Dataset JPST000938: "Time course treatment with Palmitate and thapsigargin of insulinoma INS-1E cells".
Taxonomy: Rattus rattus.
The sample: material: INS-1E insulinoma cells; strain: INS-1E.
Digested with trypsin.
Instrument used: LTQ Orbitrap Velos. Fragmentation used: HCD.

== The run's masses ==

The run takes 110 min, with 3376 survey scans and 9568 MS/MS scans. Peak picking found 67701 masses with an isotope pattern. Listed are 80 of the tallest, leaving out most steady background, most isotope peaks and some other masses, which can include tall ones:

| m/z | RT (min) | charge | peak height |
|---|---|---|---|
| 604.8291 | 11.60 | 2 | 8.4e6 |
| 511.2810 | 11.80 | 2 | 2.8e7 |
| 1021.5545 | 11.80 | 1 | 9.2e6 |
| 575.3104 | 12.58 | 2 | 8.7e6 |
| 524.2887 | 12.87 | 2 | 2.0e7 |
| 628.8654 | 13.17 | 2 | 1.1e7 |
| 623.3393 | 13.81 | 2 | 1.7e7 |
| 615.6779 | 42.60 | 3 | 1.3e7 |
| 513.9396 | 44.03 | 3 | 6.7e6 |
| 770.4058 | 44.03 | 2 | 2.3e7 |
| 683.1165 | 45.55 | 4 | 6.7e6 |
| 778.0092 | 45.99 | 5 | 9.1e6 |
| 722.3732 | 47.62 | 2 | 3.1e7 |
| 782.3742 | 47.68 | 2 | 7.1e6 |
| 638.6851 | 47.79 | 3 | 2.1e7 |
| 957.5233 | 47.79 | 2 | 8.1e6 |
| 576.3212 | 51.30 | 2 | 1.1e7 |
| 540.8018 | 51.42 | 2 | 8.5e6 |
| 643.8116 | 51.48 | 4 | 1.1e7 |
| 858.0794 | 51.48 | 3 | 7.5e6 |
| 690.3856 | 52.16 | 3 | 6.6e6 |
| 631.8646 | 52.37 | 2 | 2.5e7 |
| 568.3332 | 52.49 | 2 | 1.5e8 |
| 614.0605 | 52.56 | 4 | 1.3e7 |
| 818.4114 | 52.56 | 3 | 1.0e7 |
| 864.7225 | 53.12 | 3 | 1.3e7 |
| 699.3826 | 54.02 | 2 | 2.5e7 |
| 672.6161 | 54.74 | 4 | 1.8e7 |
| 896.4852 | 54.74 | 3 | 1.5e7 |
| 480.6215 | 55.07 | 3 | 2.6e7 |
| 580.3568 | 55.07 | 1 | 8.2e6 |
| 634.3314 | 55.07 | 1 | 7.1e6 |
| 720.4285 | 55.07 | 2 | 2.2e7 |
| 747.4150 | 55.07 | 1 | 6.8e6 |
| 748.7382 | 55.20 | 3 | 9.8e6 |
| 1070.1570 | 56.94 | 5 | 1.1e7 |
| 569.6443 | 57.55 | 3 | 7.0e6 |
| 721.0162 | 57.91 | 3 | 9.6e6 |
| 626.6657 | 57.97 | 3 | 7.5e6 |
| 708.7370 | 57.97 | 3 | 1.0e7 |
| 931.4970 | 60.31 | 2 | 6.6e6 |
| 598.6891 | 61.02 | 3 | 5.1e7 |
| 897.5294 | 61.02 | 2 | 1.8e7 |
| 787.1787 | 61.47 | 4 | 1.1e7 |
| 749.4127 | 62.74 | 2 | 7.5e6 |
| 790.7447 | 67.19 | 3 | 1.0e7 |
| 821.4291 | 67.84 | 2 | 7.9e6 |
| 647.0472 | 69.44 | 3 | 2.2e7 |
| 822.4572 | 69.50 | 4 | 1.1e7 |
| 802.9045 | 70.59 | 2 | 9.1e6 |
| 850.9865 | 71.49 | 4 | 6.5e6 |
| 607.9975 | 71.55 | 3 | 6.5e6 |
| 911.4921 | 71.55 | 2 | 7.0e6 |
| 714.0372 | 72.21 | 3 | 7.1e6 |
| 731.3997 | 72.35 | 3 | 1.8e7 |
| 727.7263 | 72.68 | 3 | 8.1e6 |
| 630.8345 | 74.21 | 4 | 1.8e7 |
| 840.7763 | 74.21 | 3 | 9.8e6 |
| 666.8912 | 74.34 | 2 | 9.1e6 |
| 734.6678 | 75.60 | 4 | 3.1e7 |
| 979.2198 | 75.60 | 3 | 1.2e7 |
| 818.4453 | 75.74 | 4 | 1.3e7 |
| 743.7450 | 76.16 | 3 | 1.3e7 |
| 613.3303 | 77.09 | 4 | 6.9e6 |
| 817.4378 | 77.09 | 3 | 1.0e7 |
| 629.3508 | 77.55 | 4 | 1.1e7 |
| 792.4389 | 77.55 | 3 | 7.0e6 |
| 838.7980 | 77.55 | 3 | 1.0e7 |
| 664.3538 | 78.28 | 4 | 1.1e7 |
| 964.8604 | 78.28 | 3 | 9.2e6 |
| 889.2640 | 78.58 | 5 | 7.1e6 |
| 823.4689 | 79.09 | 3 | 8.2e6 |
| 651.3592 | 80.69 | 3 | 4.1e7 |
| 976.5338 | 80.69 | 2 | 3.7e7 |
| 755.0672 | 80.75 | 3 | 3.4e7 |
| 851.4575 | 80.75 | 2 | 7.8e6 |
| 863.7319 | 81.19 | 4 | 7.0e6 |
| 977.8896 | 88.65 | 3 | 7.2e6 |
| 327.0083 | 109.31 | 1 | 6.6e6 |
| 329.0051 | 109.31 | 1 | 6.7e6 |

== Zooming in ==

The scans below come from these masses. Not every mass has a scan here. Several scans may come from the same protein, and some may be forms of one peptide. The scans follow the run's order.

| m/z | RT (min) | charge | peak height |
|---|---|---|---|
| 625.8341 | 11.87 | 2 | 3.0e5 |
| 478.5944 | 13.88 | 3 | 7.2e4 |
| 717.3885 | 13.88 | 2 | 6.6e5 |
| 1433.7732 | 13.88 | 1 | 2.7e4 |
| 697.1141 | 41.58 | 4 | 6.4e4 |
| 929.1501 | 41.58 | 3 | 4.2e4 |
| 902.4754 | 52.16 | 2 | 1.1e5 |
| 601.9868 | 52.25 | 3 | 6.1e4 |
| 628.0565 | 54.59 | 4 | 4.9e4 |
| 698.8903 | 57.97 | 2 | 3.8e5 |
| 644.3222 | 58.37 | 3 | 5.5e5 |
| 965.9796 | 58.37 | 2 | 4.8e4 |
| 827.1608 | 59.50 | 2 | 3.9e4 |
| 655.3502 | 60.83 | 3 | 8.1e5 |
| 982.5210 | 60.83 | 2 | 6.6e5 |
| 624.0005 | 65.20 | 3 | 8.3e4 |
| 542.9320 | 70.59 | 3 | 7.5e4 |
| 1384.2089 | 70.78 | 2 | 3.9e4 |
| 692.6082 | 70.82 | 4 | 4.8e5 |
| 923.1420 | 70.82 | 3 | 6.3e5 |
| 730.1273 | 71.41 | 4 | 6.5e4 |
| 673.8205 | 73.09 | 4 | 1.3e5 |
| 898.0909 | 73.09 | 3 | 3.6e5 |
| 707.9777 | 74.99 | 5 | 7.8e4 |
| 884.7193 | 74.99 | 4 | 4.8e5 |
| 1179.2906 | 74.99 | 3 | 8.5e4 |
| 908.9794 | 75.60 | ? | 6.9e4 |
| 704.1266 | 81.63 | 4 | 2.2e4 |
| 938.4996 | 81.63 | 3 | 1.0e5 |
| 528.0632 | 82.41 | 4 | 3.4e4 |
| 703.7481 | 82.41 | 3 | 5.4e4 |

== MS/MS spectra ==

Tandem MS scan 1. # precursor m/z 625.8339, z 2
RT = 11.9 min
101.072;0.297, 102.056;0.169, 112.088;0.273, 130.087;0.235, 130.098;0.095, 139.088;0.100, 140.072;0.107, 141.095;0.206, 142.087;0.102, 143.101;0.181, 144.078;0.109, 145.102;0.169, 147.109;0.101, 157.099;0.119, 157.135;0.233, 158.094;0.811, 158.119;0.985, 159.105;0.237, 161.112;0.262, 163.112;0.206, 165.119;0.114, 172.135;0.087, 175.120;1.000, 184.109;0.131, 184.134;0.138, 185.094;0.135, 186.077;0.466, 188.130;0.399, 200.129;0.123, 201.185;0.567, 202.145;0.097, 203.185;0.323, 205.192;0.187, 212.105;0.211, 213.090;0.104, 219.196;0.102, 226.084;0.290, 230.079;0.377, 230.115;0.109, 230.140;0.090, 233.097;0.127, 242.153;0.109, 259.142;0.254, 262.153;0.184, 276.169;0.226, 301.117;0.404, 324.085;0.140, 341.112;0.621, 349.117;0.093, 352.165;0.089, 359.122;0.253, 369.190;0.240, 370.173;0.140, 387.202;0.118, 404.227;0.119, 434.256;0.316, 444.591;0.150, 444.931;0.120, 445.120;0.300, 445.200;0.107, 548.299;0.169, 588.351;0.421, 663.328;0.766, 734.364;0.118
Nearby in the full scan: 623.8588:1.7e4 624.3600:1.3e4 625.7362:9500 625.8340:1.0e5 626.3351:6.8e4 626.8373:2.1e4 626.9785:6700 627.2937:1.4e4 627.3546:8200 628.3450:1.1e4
Candidate peptides:
1. [iTRAQ8plex]-ENDAIQTR: 0.99
Source protein: Rho-associated protein kinase 2 (Rock2, Q62868, Rattus norvegicus)
Ions assigned: 101.072: immonium Q; 102.056: immonium E; 112.088: immonium R-NH3; 158.094: y1-NH3; 175.120: y1; 259.142: y2-NH3; 276.169: y2; 301.117: int NDA; 387.202: y3-NH3; 404.227: y3; 434.256: b1; 548.299: b2; 588.351: y5; 663.328: b3; 734.364: b4

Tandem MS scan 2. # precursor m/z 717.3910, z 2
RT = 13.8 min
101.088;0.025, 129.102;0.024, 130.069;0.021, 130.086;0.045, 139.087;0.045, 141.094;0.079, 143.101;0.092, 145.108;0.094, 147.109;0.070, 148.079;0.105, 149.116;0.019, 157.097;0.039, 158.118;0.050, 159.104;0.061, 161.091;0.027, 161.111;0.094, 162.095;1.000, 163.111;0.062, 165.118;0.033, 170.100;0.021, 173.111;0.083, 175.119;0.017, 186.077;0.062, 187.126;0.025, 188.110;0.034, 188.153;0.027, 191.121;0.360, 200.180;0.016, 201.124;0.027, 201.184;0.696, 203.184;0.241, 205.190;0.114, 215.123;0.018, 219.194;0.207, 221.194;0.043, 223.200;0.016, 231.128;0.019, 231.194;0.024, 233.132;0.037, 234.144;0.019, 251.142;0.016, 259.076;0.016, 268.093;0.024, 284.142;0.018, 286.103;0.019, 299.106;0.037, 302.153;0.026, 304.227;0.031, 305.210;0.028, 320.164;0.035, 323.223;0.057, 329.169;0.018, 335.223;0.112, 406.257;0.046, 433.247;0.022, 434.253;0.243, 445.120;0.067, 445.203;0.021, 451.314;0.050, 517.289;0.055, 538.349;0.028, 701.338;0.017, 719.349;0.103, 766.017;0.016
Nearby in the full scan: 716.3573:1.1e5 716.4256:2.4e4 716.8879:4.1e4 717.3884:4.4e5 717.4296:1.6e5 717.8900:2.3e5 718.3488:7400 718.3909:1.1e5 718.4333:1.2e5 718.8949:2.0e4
Candidate peptides:
1. [iTRAQ8plex]-EM[Oxidation]SDLSK[iTRAQ8plex]: 0.90
Source protein: N-alpha-acetyltransferase 35, NatC auxiliary subunit (Naa35, Q6DKG0, Rattus norvegicus)
Ions assigned: 305.210: whole tag; 406.257: a1; 434.253: b1; 451.314: y1; 517.289: b2-CH4SO; 538.349: y2; 719.349: b4-CH4SO

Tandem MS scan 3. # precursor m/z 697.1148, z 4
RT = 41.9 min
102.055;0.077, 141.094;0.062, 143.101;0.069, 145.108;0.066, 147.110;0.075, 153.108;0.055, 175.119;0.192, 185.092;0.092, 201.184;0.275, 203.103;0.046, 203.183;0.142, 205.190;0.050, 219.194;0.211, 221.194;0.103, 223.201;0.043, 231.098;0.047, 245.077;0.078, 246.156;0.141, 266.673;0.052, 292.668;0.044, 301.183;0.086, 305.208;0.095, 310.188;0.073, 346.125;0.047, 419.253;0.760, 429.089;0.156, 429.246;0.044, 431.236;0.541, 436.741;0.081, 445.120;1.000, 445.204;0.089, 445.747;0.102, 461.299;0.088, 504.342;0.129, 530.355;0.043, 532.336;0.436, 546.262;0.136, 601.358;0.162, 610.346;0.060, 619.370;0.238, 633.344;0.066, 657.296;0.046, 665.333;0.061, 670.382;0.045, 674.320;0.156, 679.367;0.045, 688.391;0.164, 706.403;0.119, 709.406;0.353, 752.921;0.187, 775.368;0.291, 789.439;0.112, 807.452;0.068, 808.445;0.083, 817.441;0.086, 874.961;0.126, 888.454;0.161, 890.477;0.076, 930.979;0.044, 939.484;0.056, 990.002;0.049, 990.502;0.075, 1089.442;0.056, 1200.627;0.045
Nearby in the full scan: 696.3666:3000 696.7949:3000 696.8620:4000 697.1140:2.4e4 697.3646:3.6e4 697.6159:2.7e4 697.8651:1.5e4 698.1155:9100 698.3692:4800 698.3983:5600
Candidate peptides:
1. [iTRAQ8plex]-NLSSTTEDESPK[iTRAQ8plex]LTQN[Deamidated]GAQR: 0.98
Source protein: Ladinin 1 (Lad1, G3V779, Rattus norvegicus)
Ions assigned: 102.055: immonium E; 175.119: y1; 185.092: int SP; 203.103: int TT; 231.098: int TE; 245.077: int ED; 305.208: whole tag; 346.125: int TED; 419.253: b1; 431.236: y4; 504.342: a2; 530.355: int PK[iTRAQ8plex]; 532.336: b2; 546.262: y5; 601.358: b3-H2O; 619.370: b3; 657.296: y6-NH3; 674.320: y6; 688.391: b4-H2O; 706.403: b4; 709.406: y10++; 752.921: y11++; 775.368: y7; 789.439: b5-H2O; 807.452: b5; 808.445: y12-H2O++; 817.441: y12++; 874.961: y13++; 888.454: y8; 939.484: y14++; 990.002: y15++; 990.502: y15++ isotope

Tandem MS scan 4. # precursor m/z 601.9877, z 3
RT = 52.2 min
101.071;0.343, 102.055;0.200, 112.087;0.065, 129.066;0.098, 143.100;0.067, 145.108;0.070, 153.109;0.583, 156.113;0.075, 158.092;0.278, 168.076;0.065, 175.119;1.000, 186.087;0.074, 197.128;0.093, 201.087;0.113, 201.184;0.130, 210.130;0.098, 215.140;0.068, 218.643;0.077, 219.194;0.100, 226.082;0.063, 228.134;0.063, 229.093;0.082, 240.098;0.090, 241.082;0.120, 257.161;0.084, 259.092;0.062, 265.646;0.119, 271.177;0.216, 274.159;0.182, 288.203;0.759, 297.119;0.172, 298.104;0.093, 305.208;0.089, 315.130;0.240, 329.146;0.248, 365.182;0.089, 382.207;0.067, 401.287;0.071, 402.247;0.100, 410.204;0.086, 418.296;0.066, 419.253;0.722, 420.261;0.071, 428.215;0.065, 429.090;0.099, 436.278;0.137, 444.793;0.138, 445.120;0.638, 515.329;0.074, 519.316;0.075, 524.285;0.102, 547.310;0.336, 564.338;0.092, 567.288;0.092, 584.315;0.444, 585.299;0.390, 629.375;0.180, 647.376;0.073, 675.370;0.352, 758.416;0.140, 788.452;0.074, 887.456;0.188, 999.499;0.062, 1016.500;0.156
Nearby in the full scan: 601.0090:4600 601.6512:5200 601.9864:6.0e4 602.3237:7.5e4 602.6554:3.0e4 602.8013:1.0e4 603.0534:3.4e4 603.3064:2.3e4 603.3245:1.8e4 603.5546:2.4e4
Candidate peptides:
1. [iTRAQ8plex]-NQQLEEENNLLR: 0.99
Source protein: Protein chibby homolog 1 (Cby1, Q8K4I6, Rattus norvegicus)
Ions assigned: 101.071: immonium Q; 102.055: immonium E; 112.087: immonium R-NH3; 158.092: y1-NH3; 175.119: y1; 228.134: int NL; 229.093: int NN; 241.082: int EE-H2O; 259.092: int EE; 271.177: y2-NH3; 288.203: y2; 305.208: whole tag; 401.287: y3; 419.253: b1; 420.261: b1 isotope; 515.329: y4; 519.316: a2; 547.310: b2; 629.375: y5; 647.376: a3; 675.370: b3; 758.416: y6; 788.452: b4; 887.456: y7; 1016.500: y8

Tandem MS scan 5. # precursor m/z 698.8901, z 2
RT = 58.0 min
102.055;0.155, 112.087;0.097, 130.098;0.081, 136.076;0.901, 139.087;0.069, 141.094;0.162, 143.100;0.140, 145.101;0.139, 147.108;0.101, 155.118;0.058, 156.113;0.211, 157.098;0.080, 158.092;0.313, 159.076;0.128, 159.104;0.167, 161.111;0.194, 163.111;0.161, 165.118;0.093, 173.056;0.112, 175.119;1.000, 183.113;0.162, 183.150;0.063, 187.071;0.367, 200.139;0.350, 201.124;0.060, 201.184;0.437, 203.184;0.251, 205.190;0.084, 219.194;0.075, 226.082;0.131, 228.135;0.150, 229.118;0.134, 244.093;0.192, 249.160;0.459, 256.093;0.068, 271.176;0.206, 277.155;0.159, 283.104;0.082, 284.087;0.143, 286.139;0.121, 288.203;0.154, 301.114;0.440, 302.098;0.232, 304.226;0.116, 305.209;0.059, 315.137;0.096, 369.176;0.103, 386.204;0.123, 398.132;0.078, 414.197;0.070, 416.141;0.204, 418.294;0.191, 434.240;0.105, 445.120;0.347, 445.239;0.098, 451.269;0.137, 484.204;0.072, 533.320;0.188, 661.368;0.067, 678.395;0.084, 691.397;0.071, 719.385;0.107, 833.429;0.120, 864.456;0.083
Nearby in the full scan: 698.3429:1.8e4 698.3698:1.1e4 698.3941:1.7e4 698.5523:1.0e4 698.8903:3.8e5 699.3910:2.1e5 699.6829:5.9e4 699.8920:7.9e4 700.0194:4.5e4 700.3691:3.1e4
Candidate peptides:
1. [iTRAQ8plex]-LDGENIYIR: 0.99
Source protein: Protein 4.1 (Epb41, A6ISR5, Rattus norvegicus)
Ions assigned: 102.055: immonium E; 112.087: immonium R-NH3; 136.076: immonium Y; 158.092: y1-NH3; 175.119: y1; 271.176: y2-NH3; 283.104: int GEN-H2O; 284.087: int DGE-H2O; 288.203: y2; 301.114: int GEN; 302.098: int DGE; 305.209: whole tag; 414.197: int GENI; 416.141: int DGEN; 418.294: b1; 434.240: y3-NH3; 451.269: y3; 533.320: b2; 661.368: y5-NH3; 678.395: y5; 691.397: a4; 719.385: b4; 833.429: b5; 864.456: y7

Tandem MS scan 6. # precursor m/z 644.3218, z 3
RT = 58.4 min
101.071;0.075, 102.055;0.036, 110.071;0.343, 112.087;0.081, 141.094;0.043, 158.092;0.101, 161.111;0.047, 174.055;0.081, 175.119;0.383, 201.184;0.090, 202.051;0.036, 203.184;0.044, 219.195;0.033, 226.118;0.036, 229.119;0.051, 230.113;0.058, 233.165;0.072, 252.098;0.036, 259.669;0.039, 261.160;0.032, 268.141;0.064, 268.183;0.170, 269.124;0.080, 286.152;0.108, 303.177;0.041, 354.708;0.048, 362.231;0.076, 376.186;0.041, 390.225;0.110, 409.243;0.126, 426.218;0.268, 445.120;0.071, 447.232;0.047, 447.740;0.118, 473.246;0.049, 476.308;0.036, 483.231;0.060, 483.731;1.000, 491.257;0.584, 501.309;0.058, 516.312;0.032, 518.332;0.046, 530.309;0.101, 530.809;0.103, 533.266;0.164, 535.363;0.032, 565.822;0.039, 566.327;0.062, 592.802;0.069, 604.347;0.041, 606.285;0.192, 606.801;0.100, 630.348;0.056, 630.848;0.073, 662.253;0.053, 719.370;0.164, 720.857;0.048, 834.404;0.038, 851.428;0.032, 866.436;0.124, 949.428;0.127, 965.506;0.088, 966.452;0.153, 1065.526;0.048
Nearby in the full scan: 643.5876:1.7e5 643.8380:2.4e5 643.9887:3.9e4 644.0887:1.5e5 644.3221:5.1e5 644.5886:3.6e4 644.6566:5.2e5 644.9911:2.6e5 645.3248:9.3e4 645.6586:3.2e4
Candidate peptides:
1. [iTRAQ8plex]-GRW[Dioxidation]DDVFLDSTQR: 0.90
Source protein: RNA polymerase II-associated protein 3 (Rpap3, Q68FQ7, Rattus norvegicus)
Ions assigned: 101.071: immonium Q; 112.087: immonium R-NH3; 158.092: y1-NH3; 175.119: y1; 229.119: int LD; 230.113: int TQ; 233.165: int FL-CO; 259.669: b2++; 261.160: int FL; 286.152: y2-NH3; 303.177: y2; 362.231: b1; 376.186: int FLD; 426.218: b4++; 473.246: y4-H2O; 483.731: b5++; 491.257: y4; 501.309: b2-NH3; 518.332: b2; 533.266: b6++; 606.285: y5; 606.801: b7++; 719.370: y6; 720.857: b9++; 834.404: b4-NH3; 851.428: b4; 866.436: y7; 949.428: b5-NH3; 965.506: y8; 966.452: b5; 1065.526: b6

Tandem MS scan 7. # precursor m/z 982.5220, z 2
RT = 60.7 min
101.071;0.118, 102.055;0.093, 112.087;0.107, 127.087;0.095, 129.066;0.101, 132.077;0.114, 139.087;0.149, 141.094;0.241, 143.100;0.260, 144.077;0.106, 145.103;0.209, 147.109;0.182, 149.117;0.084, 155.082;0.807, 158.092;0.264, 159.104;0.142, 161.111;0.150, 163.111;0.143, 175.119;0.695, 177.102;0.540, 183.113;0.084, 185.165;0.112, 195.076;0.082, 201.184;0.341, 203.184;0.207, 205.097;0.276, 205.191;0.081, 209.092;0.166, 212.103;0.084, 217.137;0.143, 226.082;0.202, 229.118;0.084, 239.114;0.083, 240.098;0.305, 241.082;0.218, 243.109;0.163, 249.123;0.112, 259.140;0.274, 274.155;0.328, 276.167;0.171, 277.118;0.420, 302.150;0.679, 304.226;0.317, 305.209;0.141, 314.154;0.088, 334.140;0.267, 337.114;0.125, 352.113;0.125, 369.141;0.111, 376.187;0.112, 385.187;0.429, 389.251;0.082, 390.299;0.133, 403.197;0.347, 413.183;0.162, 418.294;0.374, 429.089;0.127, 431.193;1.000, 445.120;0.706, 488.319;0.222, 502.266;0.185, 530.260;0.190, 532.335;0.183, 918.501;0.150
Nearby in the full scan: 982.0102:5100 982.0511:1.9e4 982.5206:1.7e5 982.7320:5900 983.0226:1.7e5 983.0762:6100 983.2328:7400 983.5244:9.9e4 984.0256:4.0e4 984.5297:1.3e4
Candidate peptides:
1. [iTRAQ8plex]-INQQEEPGFEVITR: 0.99
Source protein: TBC1 domain family, member 15 (Tbc1d15, F7EZ89, Rattus norvegicus)
Ions assigned: 101.071: immonium Q; 102.055: immonium E; 112.087: immonium R-NH3; 158.092: y1-NH3; 175.119: y1; 259.140: y2-NH3; 276.167: y2; 305.209: whole tag; 389.251: y3; 390.299: a1; 418.294: b1; 488.319: y4; 532.335: b2; 918.501: y8

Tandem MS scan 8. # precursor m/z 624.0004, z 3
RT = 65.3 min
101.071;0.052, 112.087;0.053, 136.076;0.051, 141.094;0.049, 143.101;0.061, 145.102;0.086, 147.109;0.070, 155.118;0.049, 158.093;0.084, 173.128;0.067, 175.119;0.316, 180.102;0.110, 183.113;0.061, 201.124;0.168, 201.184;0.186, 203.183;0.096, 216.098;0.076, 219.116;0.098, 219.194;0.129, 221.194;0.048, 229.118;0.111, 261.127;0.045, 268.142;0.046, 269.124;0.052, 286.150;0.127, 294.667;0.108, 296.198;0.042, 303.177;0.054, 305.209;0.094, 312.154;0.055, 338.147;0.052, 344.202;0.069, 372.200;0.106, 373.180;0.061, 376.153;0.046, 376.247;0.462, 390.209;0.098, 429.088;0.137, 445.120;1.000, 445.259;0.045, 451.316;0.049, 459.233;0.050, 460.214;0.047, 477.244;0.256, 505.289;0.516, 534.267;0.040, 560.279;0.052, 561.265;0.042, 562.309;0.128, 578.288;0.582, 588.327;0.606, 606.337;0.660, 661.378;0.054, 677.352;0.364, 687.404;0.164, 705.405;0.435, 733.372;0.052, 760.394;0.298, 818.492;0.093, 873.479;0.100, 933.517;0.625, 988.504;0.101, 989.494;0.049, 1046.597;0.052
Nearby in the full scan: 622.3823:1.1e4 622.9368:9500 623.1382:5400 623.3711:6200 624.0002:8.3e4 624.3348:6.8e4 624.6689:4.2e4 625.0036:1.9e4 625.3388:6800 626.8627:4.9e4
Candidate peptides:
1. [iTRAQ8plex]-AETVLDLM[Oxidation]VTSSQR: 0.99
Source protein: RCG45481, isoform CRA_a (Asb6, A6JU06, Rattus norvegicus)
Ions assigned: 101.071: immonium Q; 112.087: immonium R-NH3; 158.093: y1-NH3; 173.128: int TV-CO; 175.119: y1; 183.113: int TV-H2O; 201.124: int TV; 216.098: int SQ; 229.118: int LD; 261.127: int LM[Oxidation]; 286.150: y2-NH3; 303.177: y2; 305.209: whole tag; 372.200: y3-H2O; 373.180: y3-NH3; 376.153: int DLM[Oxidation]; 376.247: b1; 390.209: y3; 459.233: y4-H2O; 460.214: y4-NH3; 477.244: y4; 505.289: b2; 560.279: y5-H2O; 561.265: y5-NH3; 578.288: y5; 588.327: b3-H2O; 606.337: b3; 677.352: y6; 687.404: b4-H2O; 705.405: b4; 760.394: y7-CH4SO; 818.492: b5; 873.479: y8-CH4SO; 933.517: b6; 988.504: y9-CH4SO; 989.494: y9-CH4SO isotope; 1046.597: b7

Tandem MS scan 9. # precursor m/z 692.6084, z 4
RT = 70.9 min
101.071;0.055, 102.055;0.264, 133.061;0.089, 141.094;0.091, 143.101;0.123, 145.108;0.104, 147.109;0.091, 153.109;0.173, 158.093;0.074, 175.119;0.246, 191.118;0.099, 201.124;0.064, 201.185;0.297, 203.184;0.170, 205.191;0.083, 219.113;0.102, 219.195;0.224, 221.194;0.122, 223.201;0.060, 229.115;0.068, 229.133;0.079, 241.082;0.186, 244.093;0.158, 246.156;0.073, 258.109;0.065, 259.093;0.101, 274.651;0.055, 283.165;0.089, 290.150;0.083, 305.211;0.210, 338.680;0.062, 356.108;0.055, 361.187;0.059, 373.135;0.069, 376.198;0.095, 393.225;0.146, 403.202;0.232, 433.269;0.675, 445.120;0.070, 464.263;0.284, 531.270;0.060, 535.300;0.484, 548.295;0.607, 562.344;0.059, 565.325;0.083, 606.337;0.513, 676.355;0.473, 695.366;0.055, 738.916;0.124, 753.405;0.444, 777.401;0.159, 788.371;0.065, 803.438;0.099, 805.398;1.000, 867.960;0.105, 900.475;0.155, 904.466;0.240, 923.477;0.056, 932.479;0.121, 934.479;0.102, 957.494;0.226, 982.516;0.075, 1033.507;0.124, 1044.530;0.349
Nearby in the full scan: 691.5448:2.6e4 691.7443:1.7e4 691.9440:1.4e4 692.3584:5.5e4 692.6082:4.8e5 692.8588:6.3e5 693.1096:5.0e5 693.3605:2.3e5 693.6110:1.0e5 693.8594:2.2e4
Candidate peptides:
1. [iTRAQ8plex]-QDQEVEEEK[iTRAQ8plex]SGFFAAAFAR: 0.99
Source protein: Tubulin-specific chaperone C (Tbcc, M0R7S2, Rattus norvegicus)
Ions assigned: 101.071: immonium Q; 102.055: immonium E; 158.093: y1-NH3; 175.119: y1; 191.118: int FA-CO; 201.124: int EV-CO; 219.113: int FA; 229.115: int EV; 229.133: y2-NH3; 241.082: int EE-H2O; 244.093: int DQ; 246.156: y2; 258.109: int QE; 259.093: int EE; 290.150: int FAA; 305.211: whole tag; 361.187: int FAAA; 373.135: int DQE; 376.198: y3-NH3; 393.225: y3; 433.269: b1; 464.263: y4; 531.270: b2-NH3; 535.300: y5; 548.295: b2; 562.344: int EK[iTRAQ8plex]; 606.337: y6; 676.355: b3; 738.916: y11++; 753.405: y7; 777.401: a4; 788.371: b4-NH3; 803.438: y12++; 805.398: b4; 867.960: y13++; 900.475: y8; 904.466: b5; 923.477: y14-H2O++; 932.479: y14++; 934.479: b11++; 957.494: y9; 1033.507: b6; 1044.530: y10

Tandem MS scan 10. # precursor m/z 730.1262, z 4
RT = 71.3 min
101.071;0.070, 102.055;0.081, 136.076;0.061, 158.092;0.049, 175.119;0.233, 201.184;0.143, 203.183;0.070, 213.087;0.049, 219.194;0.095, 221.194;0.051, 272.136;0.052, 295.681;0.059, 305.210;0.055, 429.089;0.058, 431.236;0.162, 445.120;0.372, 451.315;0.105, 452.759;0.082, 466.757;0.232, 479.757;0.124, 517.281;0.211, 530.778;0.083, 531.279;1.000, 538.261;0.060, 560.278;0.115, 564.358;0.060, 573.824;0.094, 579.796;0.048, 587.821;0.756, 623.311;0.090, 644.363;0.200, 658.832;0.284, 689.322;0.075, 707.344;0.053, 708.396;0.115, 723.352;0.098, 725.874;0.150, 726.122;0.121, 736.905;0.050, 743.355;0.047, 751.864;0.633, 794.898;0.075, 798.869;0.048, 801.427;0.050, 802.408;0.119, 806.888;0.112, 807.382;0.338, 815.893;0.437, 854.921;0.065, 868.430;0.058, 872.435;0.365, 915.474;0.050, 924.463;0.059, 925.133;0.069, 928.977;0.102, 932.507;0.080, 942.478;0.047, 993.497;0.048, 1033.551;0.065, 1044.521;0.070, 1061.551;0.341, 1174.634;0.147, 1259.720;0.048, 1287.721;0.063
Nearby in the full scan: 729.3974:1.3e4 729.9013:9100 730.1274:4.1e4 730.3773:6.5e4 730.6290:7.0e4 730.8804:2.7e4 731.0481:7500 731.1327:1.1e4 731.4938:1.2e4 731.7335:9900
Candidate peptides:
1. [iTRAQ8plex]-ERAAAEELLQGEASAERLEEAANR: 0.99
Source protein: Tubulin-specific chaperone C (Tbcc, M0R7S2, Rattus norvegicus)
Ions assigned: 101.071: immonium Q; 102.055: immonium E; 158.092: y1-NH3; 175.119: y1; 272.136: y2-NH3; 295.681: b2++; 305.210: whole tag; 431.236: y4; 466.757: b6++; 479.757: y8++; 531.279: b7++; 560.278: y5; 579.796: y10++; 587.821: b8++; 623.311: y11++; 644.363: b9++; 658.832: y12++; 689.322: y6; 708.396: b10++; 723.352: y13++; 725.874: precursor-NH3++++; 726.122: precursor-NH3++++ isotope; 736.905: b11++; 743.355: y14-NH3++; 751.864: y14++; 801.427: b12++; 802.408: y7; 806.888: y15-H2O++; 807.382: y15-NH3++; 815.893: y15++; 872.435: y16++; 928.977: y17++; 932.507: b6; 993.497: y18++; 1033.551: a7; 1044.521: b7-NH3; 1061.551: b7; 1174.634: b8; 1259.720: a9; 1287.721: b9

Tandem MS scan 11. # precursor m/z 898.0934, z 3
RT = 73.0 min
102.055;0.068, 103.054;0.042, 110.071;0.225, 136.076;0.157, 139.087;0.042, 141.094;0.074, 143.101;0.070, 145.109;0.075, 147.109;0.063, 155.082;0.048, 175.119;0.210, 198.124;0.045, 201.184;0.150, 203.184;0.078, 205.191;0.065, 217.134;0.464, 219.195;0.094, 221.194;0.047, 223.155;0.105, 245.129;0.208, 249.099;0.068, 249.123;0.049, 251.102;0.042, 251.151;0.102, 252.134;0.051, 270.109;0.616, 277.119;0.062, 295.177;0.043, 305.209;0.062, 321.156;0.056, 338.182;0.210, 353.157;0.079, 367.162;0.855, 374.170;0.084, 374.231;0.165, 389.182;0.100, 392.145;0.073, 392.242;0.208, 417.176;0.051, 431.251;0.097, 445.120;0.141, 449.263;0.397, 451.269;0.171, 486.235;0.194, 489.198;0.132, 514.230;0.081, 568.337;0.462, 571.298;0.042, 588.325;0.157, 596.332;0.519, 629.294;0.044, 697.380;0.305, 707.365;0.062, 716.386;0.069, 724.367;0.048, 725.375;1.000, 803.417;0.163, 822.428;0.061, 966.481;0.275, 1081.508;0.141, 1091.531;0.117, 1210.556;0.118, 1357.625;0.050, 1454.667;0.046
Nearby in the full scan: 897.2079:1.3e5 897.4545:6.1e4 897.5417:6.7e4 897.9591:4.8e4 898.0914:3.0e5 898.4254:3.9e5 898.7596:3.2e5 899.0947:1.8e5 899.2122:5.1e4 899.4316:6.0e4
Candidate peptides:
1. [iTRAQ8plex]-SGFEPPGDFPFEDYSQHIYR: 0.99
Source protein: Formin-binding protein 1-like (Fnbp1l, Q2HWF0, Rattus norvegicus)
Ions assigned: 102.055: immonium E; 110.071: immonium H; 136.076: immonium Y; 155.082: int PG; 175.119: y1; 217.134: int FP-CO; 223.155: int HI-CO; 245.129: int FP; 249.123: int FE-CO; 251.102: int YS; 251.151: int HI; 252.134: int PPG; 270.109: int PGD; 277.119: int FE; 305.209: whole tag; 321.156: y2-NH3; 338.182: y2; 353.157: int SQH; 367.162: int PPGD; 374.170: int FEP; 392.145: int FED; 392.242: b1; 417.176: int PGDF; 431.251: b2-H2O; 449.263: b2; 451.269: y3; 489.198: int PFED; 514.230: int PPGDF; 568.337: a3; 571.298: y4-NH3; 588.325: y4; 596.332: b3; 697.380: a4; 707.365: b4-H2O; 716.386: y5; 725.375: b4; 803.417: y6; 822.428: b5; 966.481: y7; 1081.508: y8; 1091.531: b8; 1210.556: y9; 1357.625: y10; 1454.667: y11

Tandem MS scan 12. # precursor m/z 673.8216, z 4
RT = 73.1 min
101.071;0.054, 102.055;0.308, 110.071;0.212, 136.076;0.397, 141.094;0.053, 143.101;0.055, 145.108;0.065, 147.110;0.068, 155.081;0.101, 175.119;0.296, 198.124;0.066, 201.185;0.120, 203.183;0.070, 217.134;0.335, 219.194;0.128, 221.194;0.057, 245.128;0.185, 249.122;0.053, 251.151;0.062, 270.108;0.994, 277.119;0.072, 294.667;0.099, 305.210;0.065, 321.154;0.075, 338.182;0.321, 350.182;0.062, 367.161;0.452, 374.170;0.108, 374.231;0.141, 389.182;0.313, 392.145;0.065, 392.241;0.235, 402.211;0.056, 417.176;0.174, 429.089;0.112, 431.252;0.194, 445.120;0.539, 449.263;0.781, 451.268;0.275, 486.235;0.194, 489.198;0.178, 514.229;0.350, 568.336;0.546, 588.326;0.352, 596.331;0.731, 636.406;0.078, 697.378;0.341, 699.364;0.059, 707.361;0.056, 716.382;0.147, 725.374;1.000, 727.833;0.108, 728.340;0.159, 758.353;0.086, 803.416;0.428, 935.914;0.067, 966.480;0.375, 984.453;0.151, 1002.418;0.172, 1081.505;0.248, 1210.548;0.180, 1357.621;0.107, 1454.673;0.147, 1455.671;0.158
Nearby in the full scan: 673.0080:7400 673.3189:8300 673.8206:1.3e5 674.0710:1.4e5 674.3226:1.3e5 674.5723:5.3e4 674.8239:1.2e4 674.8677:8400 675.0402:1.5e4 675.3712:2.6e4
Same neutral mass as scan 11, in a different charge state and at about the same time. Recurring here: scan 11's y4, y5, y6, y7, y8, y9, y10 and y11.
Candidate peptides:
1. [iTRAQ8plex]-SGFEPPGDFPFEDYSQHIYR: 0.99
Source protein: Formin-binding protein 1-like (Fnbp1l, Q2HWF0, Rattus norvegicus)
Ions assigned: 101.071: immonium Q; 102.055: immonium E; 110.071: immonium H; 136.076: immonium Y; 155.081: int PG; 175.119: y1; 217.134: int FP-CO; 245.128: int FP; 249.122: int FE-CO; 251.151: int HI; 270.108: int PGD; 277.119: int FE; 294.667: y4++; 305.210: whole tag; 321.154: y2-NH3; 338.182: y2; 350.182: y5-NH3++; 367.161: int PPGD; 374.170: int FEP; 392.145: int FED; 392.241: b1; 402.211: y6++; 417.176: int PGDF; 431.252: b2-H2O; 449.263: b2; 451.268: y3; 489.198: int PFED; 514.229: int PPGDF; 568.336: a3; 588.326: y4; 596.331: b3; 697.378: a4; 699.364: y5-NH3; 707.361: b4-H2O; 716.382: y5; 725.374: b4; 727.833: y11++; 728.340: y11++ isotope; 803.416: y6; 935.914: y15++; 966.480: y7; 984.453: y16++; 1081.505: y8; 1210.548: y9; 1357.621: y10; 1454.673: y11; 1455.671: y11 isotope

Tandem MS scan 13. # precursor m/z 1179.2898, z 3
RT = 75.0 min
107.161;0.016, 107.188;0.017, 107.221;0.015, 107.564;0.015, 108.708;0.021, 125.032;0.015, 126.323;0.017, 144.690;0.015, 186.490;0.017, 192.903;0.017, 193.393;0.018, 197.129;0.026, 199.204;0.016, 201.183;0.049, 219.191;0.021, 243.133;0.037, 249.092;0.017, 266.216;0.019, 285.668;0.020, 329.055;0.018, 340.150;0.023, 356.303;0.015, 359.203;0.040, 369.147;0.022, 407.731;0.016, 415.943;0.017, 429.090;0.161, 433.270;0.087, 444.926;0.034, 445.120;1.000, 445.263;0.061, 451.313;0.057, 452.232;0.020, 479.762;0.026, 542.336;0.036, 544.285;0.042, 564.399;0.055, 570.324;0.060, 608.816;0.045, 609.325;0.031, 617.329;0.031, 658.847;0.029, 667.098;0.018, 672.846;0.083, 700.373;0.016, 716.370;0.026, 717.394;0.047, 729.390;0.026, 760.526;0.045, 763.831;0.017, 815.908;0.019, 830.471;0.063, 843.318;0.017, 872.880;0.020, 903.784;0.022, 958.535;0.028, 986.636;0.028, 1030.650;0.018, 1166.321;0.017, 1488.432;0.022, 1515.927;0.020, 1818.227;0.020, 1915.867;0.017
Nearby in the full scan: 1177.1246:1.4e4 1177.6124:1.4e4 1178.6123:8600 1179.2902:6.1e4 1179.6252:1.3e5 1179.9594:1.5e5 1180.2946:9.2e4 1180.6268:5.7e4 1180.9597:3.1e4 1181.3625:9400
Candidate peptides:
1. [iTRAQ8plex]-QHFIQEEQILEIDC[Carbamidomethyl]TM[Oxidation]LTPEPVLK[iTRAQ8plex]: 0.99
Source protein: Glycine--tRNA ligase (Gars1, Q5I0G4, Rattus norvegicus)
Ions assigned: 285.668: b2++; 359.203: b3++; 433.270: b1; 451.313: y1; 479.762: b5++; 542.336: a2; 544.285: b6++; 564.399: y2; 570.324: b2; 608.816: b7++; 609.325: b7++ isotope; 672.846: b8++; 700.373: b3-NH3; 717.394: b3; 729.390: b9++; 760.526: y4; 830.471: b4; 958.535: b5; 986.636: y6

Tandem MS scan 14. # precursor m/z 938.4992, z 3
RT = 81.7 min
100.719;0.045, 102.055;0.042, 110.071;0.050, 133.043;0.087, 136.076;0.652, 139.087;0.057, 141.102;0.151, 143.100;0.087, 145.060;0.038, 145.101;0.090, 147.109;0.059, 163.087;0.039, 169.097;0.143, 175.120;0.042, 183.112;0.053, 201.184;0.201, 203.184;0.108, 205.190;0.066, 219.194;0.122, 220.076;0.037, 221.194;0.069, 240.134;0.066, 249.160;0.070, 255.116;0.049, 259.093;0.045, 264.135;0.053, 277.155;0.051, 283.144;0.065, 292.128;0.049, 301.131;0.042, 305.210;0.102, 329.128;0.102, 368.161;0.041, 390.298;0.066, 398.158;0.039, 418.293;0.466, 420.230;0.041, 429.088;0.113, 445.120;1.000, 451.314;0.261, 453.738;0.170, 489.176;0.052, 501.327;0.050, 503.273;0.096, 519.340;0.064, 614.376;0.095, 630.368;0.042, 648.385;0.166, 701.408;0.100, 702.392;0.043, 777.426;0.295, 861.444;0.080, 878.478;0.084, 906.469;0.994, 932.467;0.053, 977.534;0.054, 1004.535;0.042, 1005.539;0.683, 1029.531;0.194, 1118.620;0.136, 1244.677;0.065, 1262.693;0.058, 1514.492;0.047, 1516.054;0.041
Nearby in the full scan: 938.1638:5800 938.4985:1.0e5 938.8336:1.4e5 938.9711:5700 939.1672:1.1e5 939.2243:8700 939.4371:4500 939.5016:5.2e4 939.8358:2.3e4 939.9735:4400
Candidate peptides:
1. [iTRAQ8plex]-ITEEEVISGFYLVPAC[Carbamidomethyl]SYK[iTRAQ8plex]: 0.99
Source protein: Nucleotidyltransferase MB21D2 (Mb21d2, D4ACS3, Rattus norvegicus)
Ions assigned: 102.055: immonium E; 133.043: immonium C(cam); 136.076: immonium Y; 141.102: int PA-CO; 145.060: int SG; 169.097: int PA; 249.160: int YL-CO; 259.093: int EE; 277.155: int YL; 292.128: int SGF; 305.210: whole tag; 329.128: int PAC[Carbamidomethyl]; 368.161: int GFY; 390.298: a1; 418.293: b1; 451.314: y1; 489.176: int TEEE; 501.327: b2-H2O; 519.340: b2; 614.376: y2; 630.368: b3-H2O; 648.385: b3; 701.408: y3; 777.426: b4; 861.444: y4; 878.478: a5; 906.469: b5; 932.467: y5; 977.534: a6; 1005.539: b6; 1029.531: y6; 1118.620: b7; 1244.677: b9-H2O; 1262.693: b9

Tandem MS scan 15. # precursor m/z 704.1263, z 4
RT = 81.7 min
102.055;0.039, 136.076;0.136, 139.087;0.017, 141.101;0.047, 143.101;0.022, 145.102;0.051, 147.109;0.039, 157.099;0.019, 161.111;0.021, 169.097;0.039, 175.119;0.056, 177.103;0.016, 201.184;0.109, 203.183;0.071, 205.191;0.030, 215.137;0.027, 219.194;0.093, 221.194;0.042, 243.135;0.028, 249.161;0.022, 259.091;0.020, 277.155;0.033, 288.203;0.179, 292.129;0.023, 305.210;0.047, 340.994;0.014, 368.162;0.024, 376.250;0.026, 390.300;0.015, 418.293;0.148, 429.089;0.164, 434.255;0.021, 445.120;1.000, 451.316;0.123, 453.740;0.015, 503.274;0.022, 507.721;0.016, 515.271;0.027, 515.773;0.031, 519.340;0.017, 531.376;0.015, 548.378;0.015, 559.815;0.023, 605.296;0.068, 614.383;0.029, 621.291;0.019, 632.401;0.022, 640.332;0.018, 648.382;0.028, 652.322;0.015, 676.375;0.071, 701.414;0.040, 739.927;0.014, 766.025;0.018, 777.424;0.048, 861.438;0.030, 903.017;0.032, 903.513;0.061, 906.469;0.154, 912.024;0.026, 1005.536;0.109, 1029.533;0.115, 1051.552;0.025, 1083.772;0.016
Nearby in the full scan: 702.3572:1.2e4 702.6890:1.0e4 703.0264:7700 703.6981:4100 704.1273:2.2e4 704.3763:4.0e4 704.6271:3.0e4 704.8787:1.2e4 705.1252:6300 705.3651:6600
The same neutral mass as scan 14, in a different charge state and at about the same time. Recurring here: scan 14's b4, b5, b6, y1, y2, y3, y4 and y6.
Candidate peptides:
1. [iTRAQ8plex]-ITEEEVISGFYLVPAC[Carbamidomethyl]SYK[iTRAQ8plex]: 0.99
Source protein: Nucleotidyltransferase MB21D2 (Mb21d2, D4ACS3, Rattus norvegicus)
Ions assigned: 102.055: immonium E; 136.076: immonium Y; 292.129: int SGF; 305.210: whole tag; 368.162: int GFY; 390.300: a1; 418.293: b1; 451.316: y1; 515.271: y6++; 515.773: y6++ isotope; 519.340: b2; 614.383: y2; 648.382: b3; 701.414: y3; 777.424: b4; 861.438: y4; 906.469: b5; 1005.536: b6; 1029.533: y6

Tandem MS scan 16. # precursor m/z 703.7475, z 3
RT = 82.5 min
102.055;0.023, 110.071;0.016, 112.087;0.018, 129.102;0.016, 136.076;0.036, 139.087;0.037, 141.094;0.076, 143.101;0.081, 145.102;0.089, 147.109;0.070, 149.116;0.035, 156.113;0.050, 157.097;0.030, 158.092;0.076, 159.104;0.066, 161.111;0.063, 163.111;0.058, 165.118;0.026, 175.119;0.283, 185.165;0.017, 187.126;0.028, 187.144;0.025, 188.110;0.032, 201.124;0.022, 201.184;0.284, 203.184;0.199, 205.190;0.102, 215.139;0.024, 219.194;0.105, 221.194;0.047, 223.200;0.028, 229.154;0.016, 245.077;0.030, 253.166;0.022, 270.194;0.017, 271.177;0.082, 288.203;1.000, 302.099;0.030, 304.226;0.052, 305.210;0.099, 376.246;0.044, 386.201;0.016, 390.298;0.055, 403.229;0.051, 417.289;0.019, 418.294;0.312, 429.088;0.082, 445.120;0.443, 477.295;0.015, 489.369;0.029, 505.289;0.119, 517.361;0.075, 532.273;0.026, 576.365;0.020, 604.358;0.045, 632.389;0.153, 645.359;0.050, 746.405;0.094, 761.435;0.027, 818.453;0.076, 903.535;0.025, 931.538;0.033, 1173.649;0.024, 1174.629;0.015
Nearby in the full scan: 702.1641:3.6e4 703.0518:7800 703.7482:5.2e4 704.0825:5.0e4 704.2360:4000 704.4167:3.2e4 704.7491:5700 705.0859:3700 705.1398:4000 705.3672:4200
Candidate peptides:
1. [iTRAQ8plex]-LVDEGIK[iTRAQ8plex]TLEDLR: 0.99
Source protein: DNA polymerase beta (Polb, P06766, Rattus norvegicus)
Ions assigned: 102.055: immonium E; 112.087: immonium R-NH3; 158.092: y1-NH3; 175.119: y1; 187.144: int TL-CO; 215.139: int TL; 245.077: int DE; 270.194: y2-H2O; 271.177: y2-NH3; 288.203: y2; 302.099: int DEG; 305.210: whole tag; 386.201: y3-NH3; 390.298: a1; 403.229: y3; 418.294: b1; 489.369: a2; 517.361: b2; 532.273: y4; 632.389: b3; 645.359: y5; 746.405: y6; 761.435: b4; 818.453: b5; 903.535: a6; 931.538: b6

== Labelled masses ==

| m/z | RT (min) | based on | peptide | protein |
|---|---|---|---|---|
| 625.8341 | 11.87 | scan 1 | [iTRAQ8plex]-ENDAIQTR | Rock2 |
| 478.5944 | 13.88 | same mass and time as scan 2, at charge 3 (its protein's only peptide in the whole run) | [iTRAQ8plex]-EM[Oxidation]SDLSK[iTRAQ8plex] | Naa35 (rests on one peptide) |
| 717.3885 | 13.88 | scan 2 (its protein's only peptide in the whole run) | [iTRAQ8plex]-EM[Oxidation]SDLSK[iTRAQ8plex] | Naa35 (rests on one peptide) |
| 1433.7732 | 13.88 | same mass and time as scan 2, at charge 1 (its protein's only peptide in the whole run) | [iTRAQ8plex]-EM[Oxidation]SDLSK[iTRAQ8plex] | Naa35 (rests on one peptide) |
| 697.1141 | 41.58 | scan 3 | [iTRAQ8plex]-NLSSTTEDESPK[iTRAQ8plex]LTQN[Deamidated]GAQR | Lad1 |
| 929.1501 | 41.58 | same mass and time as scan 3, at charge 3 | [iTRAQ8plex]-NLSSTTEDESPK[iTRAQ8plex]LTQN[Deamidated]GAQR | Lad1 |
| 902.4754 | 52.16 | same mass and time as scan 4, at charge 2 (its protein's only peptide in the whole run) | [iTRAQ8plex]-NQQLEEENNLLR | Cby1 (rests on one peptide) |
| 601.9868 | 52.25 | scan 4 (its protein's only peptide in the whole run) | [iTRAQ8plex]-NQQLEEENNLLR | Cby1 (rests on one peptide) |
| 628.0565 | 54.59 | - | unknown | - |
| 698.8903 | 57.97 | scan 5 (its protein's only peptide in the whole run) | [iTRAQ8plex]-LDGENIYIR | Epb41 (rests on one peptide) |
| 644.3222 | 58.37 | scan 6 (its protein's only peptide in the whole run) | [iTRAQ8plex]-GRW[Dioxidation]DDVFLDSTQR | Rpap3 (rests on one peptide) |
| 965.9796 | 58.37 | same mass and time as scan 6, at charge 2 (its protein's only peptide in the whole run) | [iTRAQ8plex]-GRW[Dioxidation]DDVFLDSTQR | Rpap3 (rests on one peptide) |
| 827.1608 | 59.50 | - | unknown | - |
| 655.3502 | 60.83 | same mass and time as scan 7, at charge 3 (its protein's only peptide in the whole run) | [iTRAQ8plex]-INQQEEPGFEVITR | Tbc1d15 (rests on one peptide) |
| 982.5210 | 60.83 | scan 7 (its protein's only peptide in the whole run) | [iTRAQ8plex]-INQQEEPGFEVITR | Tbc1d15 (rests on one peptide) |
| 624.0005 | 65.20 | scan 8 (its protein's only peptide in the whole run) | [iTRAQ8plex]-AETVLDLM[Oxidation]VTSSQR | Asb6 (rests on one peptide) |
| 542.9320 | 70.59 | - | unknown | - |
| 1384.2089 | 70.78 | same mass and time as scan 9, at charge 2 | [iTRAQ8plex]-QDQEVEEEK[iTRAQ8plex]SGFFAAAFAR | Tbcc |
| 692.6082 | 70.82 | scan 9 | [iTRAQ8plex]-QDQEVEEEK[iTRAQ8plex]SGFFAAAFAR | Tbcc |
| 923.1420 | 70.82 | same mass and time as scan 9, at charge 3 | [iTRAQ8plex]-QDQEVEEEK[iTRAQ8plex]SGFFAAAFAR | Tbcc |
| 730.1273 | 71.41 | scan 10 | [iTRAQ8plex]-ERAAAEELLQGEASAERLEEAANR | Tbcc |
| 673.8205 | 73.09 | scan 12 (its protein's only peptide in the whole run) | [iTRAQ8plex]-SGFEPPGDFPFEDYSQHIYR | Fnbp1l (rests on one peptide) |
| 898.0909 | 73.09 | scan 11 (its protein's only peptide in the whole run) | [iTRAQ8plex]-SGFEPPGDFPFEDYSQHIYR | Fnbp1l (rests on one peptide) |
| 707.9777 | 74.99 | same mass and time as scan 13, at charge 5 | [iTRAQ8plex]-QHFIQEEQILEIDC[Carbamidomethyl]TM[Oxidation]LTPEPVLK[iTRAQ8plex] | Gars1 |
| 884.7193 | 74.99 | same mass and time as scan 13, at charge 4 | [iTRAQ8plex]-QHFIQEEQILEIDC[Carbamidomethyl]TM[Oxidation]LTPEPVLK[iTRAQ8plex] | Gars1 |
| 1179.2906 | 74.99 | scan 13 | [iTRAQ8plex]-QHFIQEEQILEIDC[Carbamidomethyl]TM[Oxidation]LTPEPVLK[iTRAQ8plex] | Gars1 |
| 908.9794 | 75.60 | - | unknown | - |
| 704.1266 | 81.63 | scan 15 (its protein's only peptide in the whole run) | [iTRAQ8plex]-ITEEEVISGFYLVPAC[Carbamidomethyl]SYK[iTRAQ8plex] | Mb21d2 (rests on one peptide) |
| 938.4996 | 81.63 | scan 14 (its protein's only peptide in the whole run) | [iTRAQ8plex]-ITEEEVISGFYLVPAC[Carbamidomethyl]SYK[iTRAQ8plex] | Mb21d2 (rests on one peptide) |
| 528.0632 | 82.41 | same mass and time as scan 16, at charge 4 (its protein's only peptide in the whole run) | [iTRAQ8plex]-LVDEGIK[iTRAQ8plex]TLEDLR | Polb (rests on one peptide) |
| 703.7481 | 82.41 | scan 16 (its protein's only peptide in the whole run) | [iTRAQ8plex]-LVDEGIK[iTRAQ8plex]TLEDLR | Polb (rests on one peptide) |

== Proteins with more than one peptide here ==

- Scans 9 and 10: 2 peptides of Tubulin-specific chaperone C (Tbcc, M0R7S2, Rattus norvegicus). These scans cover residues 47-89 of its 340 residues.